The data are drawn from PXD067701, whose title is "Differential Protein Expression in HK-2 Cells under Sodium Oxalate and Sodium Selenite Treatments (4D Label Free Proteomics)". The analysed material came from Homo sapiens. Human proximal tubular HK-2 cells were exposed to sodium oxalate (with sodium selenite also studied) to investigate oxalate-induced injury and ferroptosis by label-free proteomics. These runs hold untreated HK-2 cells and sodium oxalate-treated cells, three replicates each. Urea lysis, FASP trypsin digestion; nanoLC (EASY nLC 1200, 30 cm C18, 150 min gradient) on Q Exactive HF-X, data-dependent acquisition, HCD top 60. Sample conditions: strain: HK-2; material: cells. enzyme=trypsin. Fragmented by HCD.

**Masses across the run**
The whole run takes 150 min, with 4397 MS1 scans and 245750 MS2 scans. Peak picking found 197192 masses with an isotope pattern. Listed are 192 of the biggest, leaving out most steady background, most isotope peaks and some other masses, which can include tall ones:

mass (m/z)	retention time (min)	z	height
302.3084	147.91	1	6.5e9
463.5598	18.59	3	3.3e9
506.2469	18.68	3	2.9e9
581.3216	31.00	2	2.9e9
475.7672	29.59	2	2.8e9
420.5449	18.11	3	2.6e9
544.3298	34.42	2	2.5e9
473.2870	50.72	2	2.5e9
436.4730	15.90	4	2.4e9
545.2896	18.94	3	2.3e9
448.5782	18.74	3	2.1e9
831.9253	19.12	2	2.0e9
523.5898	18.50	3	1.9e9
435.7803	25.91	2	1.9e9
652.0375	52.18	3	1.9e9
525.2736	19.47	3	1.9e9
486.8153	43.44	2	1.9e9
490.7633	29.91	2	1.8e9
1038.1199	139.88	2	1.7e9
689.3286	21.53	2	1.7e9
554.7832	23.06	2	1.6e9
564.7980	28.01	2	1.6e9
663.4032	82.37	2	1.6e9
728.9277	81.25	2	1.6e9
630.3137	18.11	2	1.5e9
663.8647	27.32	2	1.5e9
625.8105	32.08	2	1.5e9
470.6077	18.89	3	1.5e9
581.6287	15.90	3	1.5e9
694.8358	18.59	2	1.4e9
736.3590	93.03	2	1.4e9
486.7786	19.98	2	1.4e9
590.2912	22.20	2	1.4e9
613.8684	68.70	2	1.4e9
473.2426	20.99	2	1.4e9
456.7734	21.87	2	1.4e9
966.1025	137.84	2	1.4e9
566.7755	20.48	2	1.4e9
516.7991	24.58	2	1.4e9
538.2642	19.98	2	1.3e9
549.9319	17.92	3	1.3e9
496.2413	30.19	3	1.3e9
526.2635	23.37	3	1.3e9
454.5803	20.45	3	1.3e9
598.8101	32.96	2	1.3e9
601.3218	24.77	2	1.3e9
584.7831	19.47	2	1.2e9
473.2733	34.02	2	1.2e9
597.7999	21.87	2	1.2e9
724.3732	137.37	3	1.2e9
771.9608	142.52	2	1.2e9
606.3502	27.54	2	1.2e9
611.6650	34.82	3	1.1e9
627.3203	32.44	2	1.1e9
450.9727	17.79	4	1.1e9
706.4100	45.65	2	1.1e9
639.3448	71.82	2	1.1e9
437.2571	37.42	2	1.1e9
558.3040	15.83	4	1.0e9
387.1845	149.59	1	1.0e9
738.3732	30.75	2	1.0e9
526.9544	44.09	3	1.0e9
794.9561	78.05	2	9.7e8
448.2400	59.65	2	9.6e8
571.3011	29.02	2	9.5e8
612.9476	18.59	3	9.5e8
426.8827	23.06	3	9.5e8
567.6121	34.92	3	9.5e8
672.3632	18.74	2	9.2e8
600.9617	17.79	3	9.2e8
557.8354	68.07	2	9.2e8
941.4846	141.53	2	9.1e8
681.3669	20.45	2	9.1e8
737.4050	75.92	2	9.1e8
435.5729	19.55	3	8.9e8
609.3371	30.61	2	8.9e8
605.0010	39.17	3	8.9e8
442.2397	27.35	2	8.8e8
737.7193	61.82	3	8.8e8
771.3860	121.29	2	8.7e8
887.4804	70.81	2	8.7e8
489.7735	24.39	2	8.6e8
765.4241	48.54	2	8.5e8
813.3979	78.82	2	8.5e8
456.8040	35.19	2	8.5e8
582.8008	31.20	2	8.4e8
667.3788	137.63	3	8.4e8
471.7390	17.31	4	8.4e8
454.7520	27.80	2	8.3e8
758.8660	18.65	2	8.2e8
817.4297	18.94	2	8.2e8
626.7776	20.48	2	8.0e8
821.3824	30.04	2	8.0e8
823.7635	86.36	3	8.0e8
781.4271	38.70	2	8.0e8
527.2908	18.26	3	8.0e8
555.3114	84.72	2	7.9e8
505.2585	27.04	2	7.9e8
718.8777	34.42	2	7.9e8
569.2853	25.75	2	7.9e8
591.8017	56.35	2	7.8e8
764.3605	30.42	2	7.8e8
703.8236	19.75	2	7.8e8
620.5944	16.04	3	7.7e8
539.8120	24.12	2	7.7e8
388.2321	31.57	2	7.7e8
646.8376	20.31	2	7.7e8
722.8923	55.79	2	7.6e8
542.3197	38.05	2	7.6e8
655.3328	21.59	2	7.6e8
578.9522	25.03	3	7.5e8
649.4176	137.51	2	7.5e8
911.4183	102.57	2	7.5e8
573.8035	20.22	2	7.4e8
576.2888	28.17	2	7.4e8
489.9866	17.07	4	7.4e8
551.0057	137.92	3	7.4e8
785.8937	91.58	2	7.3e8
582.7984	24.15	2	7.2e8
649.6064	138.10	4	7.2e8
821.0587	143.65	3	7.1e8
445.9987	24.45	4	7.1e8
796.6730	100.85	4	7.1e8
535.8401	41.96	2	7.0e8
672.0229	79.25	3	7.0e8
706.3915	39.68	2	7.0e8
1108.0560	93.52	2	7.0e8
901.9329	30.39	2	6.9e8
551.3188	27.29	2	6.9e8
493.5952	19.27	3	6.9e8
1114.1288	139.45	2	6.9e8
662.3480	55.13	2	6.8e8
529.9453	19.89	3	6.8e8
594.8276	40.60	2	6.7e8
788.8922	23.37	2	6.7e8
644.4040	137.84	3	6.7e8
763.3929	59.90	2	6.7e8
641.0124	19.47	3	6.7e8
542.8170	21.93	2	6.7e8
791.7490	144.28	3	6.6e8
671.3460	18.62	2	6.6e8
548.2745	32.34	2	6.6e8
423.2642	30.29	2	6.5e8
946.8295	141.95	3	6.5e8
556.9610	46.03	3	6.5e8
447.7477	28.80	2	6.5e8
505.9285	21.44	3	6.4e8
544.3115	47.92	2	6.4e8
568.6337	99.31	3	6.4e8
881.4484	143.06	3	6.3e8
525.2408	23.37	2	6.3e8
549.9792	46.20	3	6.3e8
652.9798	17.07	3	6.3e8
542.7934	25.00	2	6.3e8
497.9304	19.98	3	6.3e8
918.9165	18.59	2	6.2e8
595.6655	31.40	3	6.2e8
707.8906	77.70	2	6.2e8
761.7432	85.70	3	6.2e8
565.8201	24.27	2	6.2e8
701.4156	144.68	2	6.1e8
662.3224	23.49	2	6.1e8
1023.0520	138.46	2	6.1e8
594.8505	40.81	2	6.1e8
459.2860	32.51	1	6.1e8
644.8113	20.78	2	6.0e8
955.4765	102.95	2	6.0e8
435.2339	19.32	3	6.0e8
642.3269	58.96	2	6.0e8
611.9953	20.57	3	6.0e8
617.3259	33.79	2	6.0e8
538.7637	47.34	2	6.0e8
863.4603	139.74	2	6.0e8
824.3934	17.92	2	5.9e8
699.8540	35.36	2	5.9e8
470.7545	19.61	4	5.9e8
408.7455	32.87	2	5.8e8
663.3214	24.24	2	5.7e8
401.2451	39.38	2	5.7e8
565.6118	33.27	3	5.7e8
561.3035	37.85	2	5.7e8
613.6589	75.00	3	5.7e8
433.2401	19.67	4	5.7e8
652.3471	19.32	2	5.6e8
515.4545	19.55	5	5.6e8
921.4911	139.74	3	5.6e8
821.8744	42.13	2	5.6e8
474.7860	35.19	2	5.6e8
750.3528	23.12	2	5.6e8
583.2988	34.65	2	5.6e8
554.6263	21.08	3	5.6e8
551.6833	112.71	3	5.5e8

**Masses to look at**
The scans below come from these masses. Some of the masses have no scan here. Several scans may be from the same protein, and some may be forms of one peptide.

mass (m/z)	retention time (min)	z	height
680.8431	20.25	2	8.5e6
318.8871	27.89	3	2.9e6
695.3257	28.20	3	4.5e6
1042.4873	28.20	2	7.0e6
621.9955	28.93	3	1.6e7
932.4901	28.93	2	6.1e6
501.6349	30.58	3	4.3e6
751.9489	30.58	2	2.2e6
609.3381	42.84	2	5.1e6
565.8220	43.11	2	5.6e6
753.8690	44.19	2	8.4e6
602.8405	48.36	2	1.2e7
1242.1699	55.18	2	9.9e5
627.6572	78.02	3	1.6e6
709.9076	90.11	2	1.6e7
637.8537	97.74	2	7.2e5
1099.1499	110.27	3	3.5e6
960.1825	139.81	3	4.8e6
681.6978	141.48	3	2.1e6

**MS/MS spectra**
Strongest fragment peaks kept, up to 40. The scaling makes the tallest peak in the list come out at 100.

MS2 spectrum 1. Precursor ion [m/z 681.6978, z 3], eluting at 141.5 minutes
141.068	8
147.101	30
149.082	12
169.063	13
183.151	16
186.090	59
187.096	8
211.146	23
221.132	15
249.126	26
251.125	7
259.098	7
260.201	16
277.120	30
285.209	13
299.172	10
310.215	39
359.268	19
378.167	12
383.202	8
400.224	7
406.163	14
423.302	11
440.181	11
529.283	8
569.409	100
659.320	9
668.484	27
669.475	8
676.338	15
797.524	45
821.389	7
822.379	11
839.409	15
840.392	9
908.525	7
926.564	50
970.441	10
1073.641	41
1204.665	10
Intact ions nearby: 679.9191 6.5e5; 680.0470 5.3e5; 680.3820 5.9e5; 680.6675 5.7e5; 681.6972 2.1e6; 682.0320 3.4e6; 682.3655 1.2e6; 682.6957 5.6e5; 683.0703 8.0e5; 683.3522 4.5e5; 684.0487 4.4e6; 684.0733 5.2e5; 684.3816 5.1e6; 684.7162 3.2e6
First choice: ANITFEYMFEEVPIVIK
How sure: 0.99
Alternatives: none close
From: Eukaryotic translation initiation factor 3 subunit H (EIF3H, O15372)
Labelled peaks: b2-NH3 169.063, internal PI-CO 183.151, b2 186.090, b2 iso1 187.096, internal PI 211.146, internal TF-CO 221.132, internal TF 249.126, internal EE 259.098, y2 260.201, internal FE 277.120, y5 2+ 285.209, b3 299.172, internal VPI 310.215, y3 359.268, b4-NH3 383.202, b4 400.224, internal FEE 406.163, internal PIVI 423.302, b5-H2O 529.283, y5 569.409, b6-NH3 659.320, y6 668.484, b6 676.338, y7 797.524, b7-H2O 821.389, b7-NH3 822.379, b7 839.409, y8 926.564, b8 970.441, y9 1073.641, y10 1204.665

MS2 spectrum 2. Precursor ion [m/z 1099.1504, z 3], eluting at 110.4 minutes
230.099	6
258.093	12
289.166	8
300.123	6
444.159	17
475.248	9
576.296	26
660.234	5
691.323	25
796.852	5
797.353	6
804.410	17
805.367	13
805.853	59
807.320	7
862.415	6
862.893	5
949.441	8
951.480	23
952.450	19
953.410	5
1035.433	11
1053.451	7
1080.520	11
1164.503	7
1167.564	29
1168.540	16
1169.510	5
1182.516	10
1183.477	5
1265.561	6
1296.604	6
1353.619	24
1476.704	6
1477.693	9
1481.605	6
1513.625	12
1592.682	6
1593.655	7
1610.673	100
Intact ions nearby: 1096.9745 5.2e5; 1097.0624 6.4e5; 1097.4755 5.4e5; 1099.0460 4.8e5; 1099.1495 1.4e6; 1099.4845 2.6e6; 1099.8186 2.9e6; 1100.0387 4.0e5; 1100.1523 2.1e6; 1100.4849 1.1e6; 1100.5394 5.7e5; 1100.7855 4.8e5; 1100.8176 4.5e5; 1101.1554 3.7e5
First choice: LVSDC(cam)TEFTETEC(cam)LPC(cam)GESEFLDTWNR
How sure: 0.99
Alternatives: none close
From: Tumor necrosis factor receptor superfamily member 5 (CD40, P25942)
Labelled peaks: internal PC(cam)-CO 230.099, internal PC(cam) 258.093, y2 289.166, internal PC(cam)GE 444.159, y3 475.248, y4 576.296, internal PC(cam)GESE 660.234, y5 691.323, y13-H2O 2+ 796.852, y13-NH3 2+ 797.353, y6 804.410, y13 2+ 805.853, y14 2+ 862.415, y7 951.480, y8 1080.520, b10-H2O 1164.503, y9 1167.564, b10 1182.516, b11-H2O 1265.561, y10 1296.604, y11 1353.619, y13-H2O 1592.682

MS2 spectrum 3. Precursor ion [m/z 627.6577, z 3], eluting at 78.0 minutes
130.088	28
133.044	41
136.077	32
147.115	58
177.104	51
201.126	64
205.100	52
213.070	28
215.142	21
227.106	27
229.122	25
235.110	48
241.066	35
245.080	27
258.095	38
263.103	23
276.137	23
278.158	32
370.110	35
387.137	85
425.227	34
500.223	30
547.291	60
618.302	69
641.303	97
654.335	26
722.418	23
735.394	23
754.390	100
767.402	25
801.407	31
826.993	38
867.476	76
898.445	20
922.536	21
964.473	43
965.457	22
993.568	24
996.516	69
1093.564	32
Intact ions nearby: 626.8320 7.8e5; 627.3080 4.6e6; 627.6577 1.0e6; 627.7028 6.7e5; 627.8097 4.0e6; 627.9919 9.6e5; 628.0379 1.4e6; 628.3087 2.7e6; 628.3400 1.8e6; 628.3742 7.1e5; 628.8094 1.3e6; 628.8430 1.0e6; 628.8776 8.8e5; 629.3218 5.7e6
First choice: GFAATLEQVYFGTSHPR
How sure: 0.90
Alternatives: none close
From: Ceramide glucosyltransferase (UGCG, Q16739)
Labelled peaks: immonium Y 136.077, a2 177.104, b2 205.100, b3 276.137, y6 654.335, y7 801.407, y8 964.473

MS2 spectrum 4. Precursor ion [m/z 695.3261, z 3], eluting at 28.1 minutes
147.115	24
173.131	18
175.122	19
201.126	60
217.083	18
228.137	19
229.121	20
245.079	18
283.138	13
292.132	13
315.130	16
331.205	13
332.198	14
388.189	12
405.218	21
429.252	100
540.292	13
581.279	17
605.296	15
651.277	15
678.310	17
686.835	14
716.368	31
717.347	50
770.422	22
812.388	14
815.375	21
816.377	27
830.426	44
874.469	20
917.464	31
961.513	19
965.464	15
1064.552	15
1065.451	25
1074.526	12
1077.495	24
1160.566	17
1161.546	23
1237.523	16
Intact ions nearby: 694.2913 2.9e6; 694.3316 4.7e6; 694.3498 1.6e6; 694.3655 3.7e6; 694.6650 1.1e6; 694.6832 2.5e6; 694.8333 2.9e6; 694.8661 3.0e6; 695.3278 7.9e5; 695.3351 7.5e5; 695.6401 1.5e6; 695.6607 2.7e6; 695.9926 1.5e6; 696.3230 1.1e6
First choice: QYLINSQC(cam)C(cam)SLC(cam)QPGQK
How sure: 0.99
Alternatives: none close
From: Tumor necrosis factor receptor superfamily member 5 (CD40, P25942)
Labelled peaks: y1 147.115, b2 292.132, y3 332.198, b3-NH3 388.189, b3 405.218, y4 429.252, y5-NH3 540.292, y6 717.347, y7 830.426, y8 917.464, y9 1077.495, y10 1237.523

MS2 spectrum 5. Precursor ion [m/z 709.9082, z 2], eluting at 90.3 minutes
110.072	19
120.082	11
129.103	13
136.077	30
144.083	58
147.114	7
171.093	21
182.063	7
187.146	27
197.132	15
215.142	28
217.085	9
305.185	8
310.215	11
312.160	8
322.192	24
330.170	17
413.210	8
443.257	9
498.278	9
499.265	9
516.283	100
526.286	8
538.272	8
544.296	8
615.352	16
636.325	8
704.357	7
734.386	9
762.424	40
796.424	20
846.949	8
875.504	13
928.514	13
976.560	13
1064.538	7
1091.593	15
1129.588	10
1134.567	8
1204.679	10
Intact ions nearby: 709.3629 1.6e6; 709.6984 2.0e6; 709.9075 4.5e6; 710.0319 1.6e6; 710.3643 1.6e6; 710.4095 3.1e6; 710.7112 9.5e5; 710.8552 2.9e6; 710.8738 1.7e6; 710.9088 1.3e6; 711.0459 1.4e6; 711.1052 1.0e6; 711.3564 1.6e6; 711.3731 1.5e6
First choice: LTLDTIFVPNTGK
How sure: 0.99
Alternatives: none close
From: Non-selective voltage-gated ion channel VDAC3 (VDAC3, Q9Y277)
Labelled peaks: immonium F 120.082, y1-H2O 129.103, y1 147.114, a2 187.146, b2-H2O 197.132, b2 215.142, internal DT 217.085, y3 305.185, b3-H2O 310.215, internal TLD-H2O 312.160, internal TLD 330.170, b4 443.257, y5-H2O 498.278, y5-NH3 499.265, y5 516.283, b5-H2O 526.286, b5 544.296, y6 615.352, y7 762.424, y8 875.504, y9 976.560, y10 1091.593, y11 1204.679

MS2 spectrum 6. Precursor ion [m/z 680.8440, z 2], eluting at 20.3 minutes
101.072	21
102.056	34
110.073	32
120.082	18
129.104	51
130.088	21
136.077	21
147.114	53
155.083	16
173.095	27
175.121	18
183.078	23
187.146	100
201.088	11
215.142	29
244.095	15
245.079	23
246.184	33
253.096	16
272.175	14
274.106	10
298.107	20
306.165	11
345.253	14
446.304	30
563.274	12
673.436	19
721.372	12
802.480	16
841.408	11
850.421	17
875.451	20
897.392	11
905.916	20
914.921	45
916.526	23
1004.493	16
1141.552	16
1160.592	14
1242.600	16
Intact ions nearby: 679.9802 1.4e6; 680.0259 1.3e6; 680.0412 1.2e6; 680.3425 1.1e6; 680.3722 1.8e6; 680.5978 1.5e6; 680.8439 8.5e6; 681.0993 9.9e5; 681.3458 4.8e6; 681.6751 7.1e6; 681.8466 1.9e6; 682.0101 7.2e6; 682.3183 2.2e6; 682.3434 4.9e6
First choice: EADENENITVVK
How sure: 0.99
Alternatives: none close
From: MICOS complex subunit MIC19 (CHCHD3, Q9NX63)
Labelled peaks: a1 102.056, y1-H2O 129.104, y1-NH3 130.088, y1 147.114, a2 173.095, b2-H2O 183.078, b2 201.088, y2 246.184, b3-H2O 298.107, y3 345.253, y4 446.304, y6 673.436, y7 802.480, y8 916.526, y10 1160.592

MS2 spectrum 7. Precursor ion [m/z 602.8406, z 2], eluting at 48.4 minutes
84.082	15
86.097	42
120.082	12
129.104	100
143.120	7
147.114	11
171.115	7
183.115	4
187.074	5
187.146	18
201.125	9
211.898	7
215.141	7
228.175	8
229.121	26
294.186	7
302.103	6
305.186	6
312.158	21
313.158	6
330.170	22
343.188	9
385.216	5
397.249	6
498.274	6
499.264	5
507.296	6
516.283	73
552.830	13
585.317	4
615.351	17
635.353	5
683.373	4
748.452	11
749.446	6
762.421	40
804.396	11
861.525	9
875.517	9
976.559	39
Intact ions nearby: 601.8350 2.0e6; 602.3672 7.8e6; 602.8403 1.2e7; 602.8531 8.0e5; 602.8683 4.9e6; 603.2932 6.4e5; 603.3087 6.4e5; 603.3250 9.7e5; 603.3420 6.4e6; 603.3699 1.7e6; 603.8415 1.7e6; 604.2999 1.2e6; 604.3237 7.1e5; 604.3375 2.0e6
Against scan 5, this peptide measures about 214.14 Da lighter. Shared peaks include that scan's y1, y3, y5, y6, y7 and y9. Shifted by that mass: scan 5's b4 to 229.121 (b2 here), b5 to 330.170 (b3 here).
First choice: LDTIFVPNTGK
How sure: 0.99
Alternatives: none close
From: Non-selective voltage-gated ion channel VDAC3 (VDAC3, Q9Y277)
Labelled peaks: immonium K-NH3 84.082, immonium L/I 86.097, immonium F 120.082, y1-H2O 129.104, y1 147.114, internal TI-CO 187.146, a2 201.125, internal TI 215.141, b2 229.121, y3 305.186, b3-H2O 312.158, b3 330.170, y5-H2O 498.274, y5 516.283, y6 615.351, y7 762.421, y9 976.559

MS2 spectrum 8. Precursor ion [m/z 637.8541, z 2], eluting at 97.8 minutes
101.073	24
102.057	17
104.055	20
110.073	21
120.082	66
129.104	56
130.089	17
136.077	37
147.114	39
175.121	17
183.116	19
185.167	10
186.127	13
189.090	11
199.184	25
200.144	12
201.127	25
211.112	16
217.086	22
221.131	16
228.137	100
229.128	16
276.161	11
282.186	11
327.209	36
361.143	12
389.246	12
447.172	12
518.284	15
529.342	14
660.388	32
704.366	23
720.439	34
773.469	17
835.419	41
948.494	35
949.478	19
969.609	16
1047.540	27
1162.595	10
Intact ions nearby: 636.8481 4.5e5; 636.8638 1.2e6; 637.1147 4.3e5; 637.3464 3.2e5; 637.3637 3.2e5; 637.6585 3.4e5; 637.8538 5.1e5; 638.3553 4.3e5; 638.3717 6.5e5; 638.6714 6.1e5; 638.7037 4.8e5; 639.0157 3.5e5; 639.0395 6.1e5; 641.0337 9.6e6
First choice: INVLMWELEK
How sure: 0.99
Alternatives: none close
From: Eukaryotic translation initiation factor 3 subunit H (EIF3H, O15372)
Labelled peaks: immonium E 102.057, immonium M 104.055, y1-H2O 129.104, y1-NH3 130.089, y1 147.114, a2 200.144, b2-NH3 211.112, b2 228.137, y2 276.161, b3 327.209, y3 389.246, internal MWE 447.172, y4 518.284, y5 704.366, y6 835.419, y7 948.494, y8 1047.540

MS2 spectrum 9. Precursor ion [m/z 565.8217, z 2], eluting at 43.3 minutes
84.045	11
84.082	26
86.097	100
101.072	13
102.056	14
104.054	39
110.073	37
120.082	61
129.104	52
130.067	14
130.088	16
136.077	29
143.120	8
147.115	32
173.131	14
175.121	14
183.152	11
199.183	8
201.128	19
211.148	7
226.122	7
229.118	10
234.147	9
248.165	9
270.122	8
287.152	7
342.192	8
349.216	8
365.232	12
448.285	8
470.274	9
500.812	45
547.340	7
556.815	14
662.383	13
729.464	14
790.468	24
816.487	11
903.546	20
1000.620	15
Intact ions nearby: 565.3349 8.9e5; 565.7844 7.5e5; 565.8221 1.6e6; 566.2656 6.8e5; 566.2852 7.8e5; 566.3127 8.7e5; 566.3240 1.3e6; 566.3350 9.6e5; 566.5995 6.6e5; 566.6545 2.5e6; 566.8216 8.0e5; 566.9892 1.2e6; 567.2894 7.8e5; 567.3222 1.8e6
First choice: QWSPALTISK
How sure: 0.99
Alternatives: none close
From: Ubiquitin-conjugating enzyme E2 D2 (UBE2D2, P62837) (or a close relative)
Labelled peaks: immonium Q-NH3 84.045, immonium K-NH3 84.082, immonium L/I 86.097, a1 101.072, y1-H2O 129.104, y1-NH3 130.088, y1 147.115, y2 234.147, a2 287.152, y7 2+ 365.232, y4 448.285, p-H2O 2+ 556.815, y7 729.464, y8 816.487

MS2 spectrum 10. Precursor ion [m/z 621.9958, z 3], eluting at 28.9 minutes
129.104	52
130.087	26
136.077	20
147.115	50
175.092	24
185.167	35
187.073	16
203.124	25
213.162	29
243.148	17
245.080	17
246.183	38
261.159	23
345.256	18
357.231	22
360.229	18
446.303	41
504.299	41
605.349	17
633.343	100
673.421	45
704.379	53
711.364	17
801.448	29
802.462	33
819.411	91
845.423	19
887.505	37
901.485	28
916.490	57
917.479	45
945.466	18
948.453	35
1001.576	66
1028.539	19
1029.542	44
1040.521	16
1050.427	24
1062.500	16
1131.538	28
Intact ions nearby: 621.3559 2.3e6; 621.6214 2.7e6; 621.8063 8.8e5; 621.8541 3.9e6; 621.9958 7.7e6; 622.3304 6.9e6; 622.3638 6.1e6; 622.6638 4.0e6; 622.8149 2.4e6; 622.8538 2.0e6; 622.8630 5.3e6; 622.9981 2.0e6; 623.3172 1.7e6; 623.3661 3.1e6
Against scan 6, this peptide measures about 503.29 Da heavier. Recurring here: scan 6's y1, y2, y3 and y4. Moved by the same mass: scan 6's b2 to 704.379 (b6 here).
First choice: RVTFEADENENITVVK
How sure: 0.99
Alternatives: none close
From: MICOS complex subunit MIC19 (CHCHD3, Q9NX63)
Labelled peaks: y1-H2O 129.104, y1-NH3 130.087, y1 147.115, internal AD 187.073, internal DE 245.080, y2 246.183, y3 345.256, b3 357.231, y4 446.303, b4 504.299, a5 605.349, b5 633.343, b6 704.379, b7 819.411, y15-H2O 2+ 845.423, b8 948.453, y9-NH3 1028.539, b9 1062.500

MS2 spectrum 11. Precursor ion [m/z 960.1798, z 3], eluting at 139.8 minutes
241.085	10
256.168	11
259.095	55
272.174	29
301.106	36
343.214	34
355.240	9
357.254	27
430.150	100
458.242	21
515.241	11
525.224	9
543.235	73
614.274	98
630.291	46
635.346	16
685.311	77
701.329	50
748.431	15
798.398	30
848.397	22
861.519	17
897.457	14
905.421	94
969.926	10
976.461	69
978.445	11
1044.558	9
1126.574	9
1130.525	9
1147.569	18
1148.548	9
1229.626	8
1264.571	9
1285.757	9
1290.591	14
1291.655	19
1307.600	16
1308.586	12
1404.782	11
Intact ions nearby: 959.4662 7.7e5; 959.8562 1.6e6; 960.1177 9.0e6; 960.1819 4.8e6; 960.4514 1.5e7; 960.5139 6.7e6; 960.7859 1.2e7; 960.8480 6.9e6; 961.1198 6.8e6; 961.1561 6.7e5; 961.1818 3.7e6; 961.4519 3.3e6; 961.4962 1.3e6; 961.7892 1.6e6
First choice: ALLDSQFSYQHAIEESVVLIYDPIK
How sure: 0.90
Alternatives: none close
From: Eukaryotic translation initiation factor 3 subunit H (EIF3H, O15372)
Labelled peaks: y3 357.254, y5 635.346, y6 748.431, y7 861.519, y12 1404.782

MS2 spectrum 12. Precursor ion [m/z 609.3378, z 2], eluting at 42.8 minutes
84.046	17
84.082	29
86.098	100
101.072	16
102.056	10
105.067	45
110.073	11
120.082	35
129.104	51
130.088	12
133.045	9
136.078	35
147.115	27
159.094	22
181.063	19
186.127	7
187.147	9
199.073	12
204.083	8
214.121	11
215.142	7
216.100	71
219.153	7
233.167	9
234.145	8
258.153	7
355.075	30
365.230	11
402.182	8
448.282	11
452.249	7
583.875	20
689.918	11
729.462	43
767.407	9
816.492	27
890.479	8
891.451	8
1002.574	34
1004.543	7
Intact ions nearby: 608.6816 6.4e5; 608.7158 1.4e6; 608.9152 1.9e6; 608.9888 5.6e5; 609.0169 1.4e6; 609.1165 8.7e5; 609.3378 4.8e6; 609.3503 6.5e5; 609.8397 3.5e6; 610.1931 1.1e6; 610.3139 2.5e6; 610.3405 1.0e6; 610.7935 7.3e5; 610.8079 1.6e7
Relative to scan 9, the neutral mass is about 87.03 Da heavier. Shared peaks include that scan's y1, y2, y4, y7, y7 2+ and y8.
First choice: SQWSPALTISK
How sure: 0.99
Alternatives: none close
From: Ubiquitin-conjugating enzyme E2 D2 (UBE2D2, P62837) (or a close relative)
Labelled peaks: immonium Q-NH3 84.046, immonium K-NH3 84.082, immonium L/I 86.098, immonium Q 101.072, y1-H2O 129.104, y1-NH3 130.088, y1 147.115, immonium W 159.094, internal LT-CO 187.147, b2-NH3 199.073, internal LT 215.142, b2 216.100, y2 234.145, y7 2+ 365.230, b3 402.182, y4 448.282, y7 729.462, y8 816.492, y9 1002.574

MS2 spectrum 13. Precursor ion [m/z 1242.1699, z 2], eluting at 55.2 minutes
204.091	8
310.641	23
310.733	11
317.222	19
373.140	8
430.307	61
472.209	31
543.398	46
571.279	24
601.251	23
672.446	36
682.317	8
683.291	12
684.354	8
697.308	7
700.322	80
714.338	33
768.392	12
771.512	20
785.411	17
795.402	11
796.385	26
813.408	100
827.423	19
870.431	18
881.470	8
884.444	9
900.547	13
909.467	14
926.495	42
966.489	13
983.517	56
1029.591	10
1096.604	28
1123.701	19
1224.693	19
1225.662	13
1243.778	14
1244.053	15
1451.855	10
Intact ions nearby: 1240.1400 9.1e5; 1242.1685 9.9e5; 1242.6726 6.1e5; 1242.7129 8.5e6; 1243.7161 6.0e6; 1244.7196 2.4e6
First choice: GDVASC(cam)NTQVAEKPVLTAVPGITR
How sure: 0.60
Alternatives: none close
From: Zinc finger CCCH domain-containing protein 11A (ZC3H11A, O75152), if the peptide is right
Labelled peaks: y11 1123.701, y14 1451.855

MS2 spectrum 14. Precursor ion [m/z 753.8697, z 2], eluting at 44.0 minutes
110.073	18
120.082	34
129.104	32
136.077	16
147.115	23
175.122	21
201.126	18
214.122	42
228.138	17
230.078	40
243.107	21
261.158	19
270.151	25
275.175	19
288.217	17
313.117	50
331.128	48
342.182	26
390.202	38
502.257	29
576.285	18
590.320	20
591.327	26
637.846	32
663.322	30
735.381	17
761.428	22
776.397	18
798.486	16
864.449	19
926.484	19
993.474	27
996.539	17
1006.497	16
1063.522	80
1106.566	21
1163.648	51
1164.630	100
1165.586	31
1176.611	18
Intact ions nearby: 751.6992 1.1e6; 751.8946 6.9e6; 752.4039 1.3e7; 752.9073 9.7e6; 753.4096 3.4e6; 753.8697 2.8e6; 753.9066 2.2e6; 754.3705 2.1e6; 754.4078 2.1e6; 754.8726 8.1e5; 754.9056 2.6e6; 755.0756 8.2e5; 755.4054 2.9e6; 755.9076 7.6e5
First choice: DNTLGTEISWENK
How sure: 0.99
Alternatives: none close
From: Non-selective voltage-gated ion channel VDAC3 (VDAC3, Q9Y277)
Labelled peaks: y1-H2O 129.104, y1 147.115, b2 230.078, y2 261.158, b3-H2O 313.117, b3 331.128, y3 390.202, y4 576.285, y5 663.322, y6 776.397, y8 1006.497, y9 1063.522, y10 1176.611

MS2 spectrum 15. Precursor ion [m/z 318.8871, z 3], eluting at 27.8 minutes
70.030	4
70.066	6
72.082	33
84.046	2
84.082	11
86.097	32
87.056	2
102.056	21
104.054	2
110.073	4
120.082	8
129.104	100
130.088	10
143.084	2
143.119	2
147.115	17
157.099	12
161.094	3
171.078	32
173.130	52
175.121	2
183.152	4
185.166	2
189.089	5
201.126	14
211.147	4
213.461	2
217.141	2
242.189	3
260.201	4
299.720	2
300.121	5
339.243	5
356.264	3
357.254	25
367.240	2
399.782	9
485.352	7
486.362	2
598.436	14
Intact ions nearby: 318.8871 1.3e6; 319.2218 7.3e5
First choice: GVSLLKPLK
How sure: 0.99
Alternatives: none close
From: Ceramide glucosyltransferase (UGCG, Q16739)
Labelled peaks: immonium P 70.066, immonium V 72.082, immonium K-NH3 84.082, immonium L/I 86.097, a2 129.104, y1-NH3 130.088, y1 147.115, b2 157.099, internal SL-CO 173.130, internal PL-CO 183.152, internal SL 201.126, internal PL 211.147, y2-H2O 242.189, y2 260.201, y5 2+ 299.720, y3-H2O 339.243, y6 2+ 356.264, y3 357.254, y7 2+ 399.782, y4 485.352, y5 598.436

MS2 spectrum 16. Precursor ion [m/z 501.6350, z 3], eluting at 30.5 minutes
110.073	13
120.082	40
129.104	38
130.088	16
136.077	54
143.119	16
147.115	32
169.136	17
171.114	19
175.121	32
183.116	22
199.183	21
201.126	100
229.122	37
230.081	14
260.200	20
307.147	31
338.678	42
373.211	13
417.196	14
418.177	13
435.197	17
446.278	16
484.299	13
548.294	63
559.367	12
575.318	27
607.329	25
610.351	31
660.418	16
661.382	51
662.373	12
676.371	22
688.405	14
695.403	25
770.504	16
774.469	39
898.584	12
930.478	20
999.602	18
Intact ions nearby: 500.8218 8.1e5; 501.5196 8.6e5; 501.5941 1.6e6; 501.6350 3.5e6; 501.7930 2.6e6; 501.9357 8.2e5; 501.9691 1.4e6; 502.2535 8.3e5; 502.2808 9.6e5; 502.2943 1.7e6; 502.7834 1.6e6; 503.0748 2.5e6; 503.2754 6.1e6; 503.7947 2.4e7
First choice: IGLGYTQTLRPGVK
How sure: 0.90
Alternatives: none close
From: Non-selective voltage-gated ion channel VDAC3 (VDAC3, Q9Y277)
Labelled peaks: y1-H2O 129.104, y1-NH3 130.088, immonium Y 136.077, a2 143.119, y1 147.115, b2 171.114, y11 2+ 610.351, y13 2+ 695.403, y7 770.504, y9 999.602

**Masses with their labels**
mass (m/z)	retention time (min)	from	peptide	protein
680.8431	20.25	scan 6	EADENENITVVK	CHCHD3
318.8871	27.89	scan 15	GVSLLKPLK	UGCG
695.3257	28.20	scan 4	QYLINSQC(cam)C(cam)SLC(cam)QPGQK	CD40
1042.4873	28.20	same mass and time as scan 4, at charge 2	QYLINSQC(cam)C(cam)SLC(cam)QPGQK	CD40
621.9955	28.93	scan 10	RVTFEADENENITVVK	CHCHD3
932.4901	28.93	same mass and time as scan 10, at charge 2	RVTFEADENENITVVK	CHCHD3
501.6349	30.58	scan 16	IGLGYTQTLRPGVK	VDAC3
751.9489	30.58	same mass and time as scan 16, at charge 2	IGLGYTQTLRPGVK	VDAC3
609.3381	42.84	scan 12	SQWSPALTISK	UBE2D2 (or a close relative)
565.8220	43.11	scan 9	QWSPALTISK	UBE2D2 (or a close relative)
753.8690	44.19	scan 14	DNTLGTEISWENK	VDAC3
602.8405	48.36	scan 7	LDTIFVPNTGK	VDAC3
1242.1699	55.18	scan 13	GDVASC(cam)NTQVAEKPVLTAVPGITR (uncertain)	ZC3H11A, if the peptide is right
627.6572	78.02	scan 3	GFAATLEQVYFGTSHPR	UGCG
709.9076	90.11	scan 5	LTLDTIFVPNTGK	VDAC3
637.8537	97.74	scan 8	INVLMWELEK	EIF3H
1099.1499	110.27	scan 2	LVSDC(cam)TEFTETEC(cam)LPC(cam)GESEFLDTWNR	CD40
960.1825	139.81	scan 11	ALLDSQFSYQHAIEESVVLIYDPIK	EIF3H
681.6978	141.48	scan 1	ANITFEYMFEEVPIVIK	EIF3H

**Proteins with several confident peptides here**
- Scans 1, 8 and 11: 3 peptides of Eukaryotic translation initiation factor 3 subunit H (EIF3H, O15372). These scans cover residues 132-156, 190-206 and 211-220 of its 352 residues.
- Scans 2 and 4: 2 peptides of Tumor necrosis factor receptor superfamily member 5 (CD40, P25942). These scans cover residues 30-73 of its 277 residues.
- Scans 3 and 15: 2 peptides of Ceramide glucosyltransferase (UGCG, Q16739). These scans cover residues 52-60 and 179-195 of its 394 residues.
- Scans 5, 7, 14 and 16: 4 peptides of Non-selective voltage-gated ion channel VDAC3 (VDAC3, Q9Y277). These scans cover residues 78-90, 97-109 and 243-256 of its 283 residues.
- Scans 6 and 10: 2 peptides of MICOS complex subunit MIC19 (CHCHD3, Q9NX63). These scans cover residues 9-24 of its 227 residues.
- Scans 9 and 12: 2 peptides of Ubiquitin-conjugating enzyme E2 D2 (UBE2D2, P62837). These scans cover residues 91-101 of its 147 residues. Each could also come from a close relative.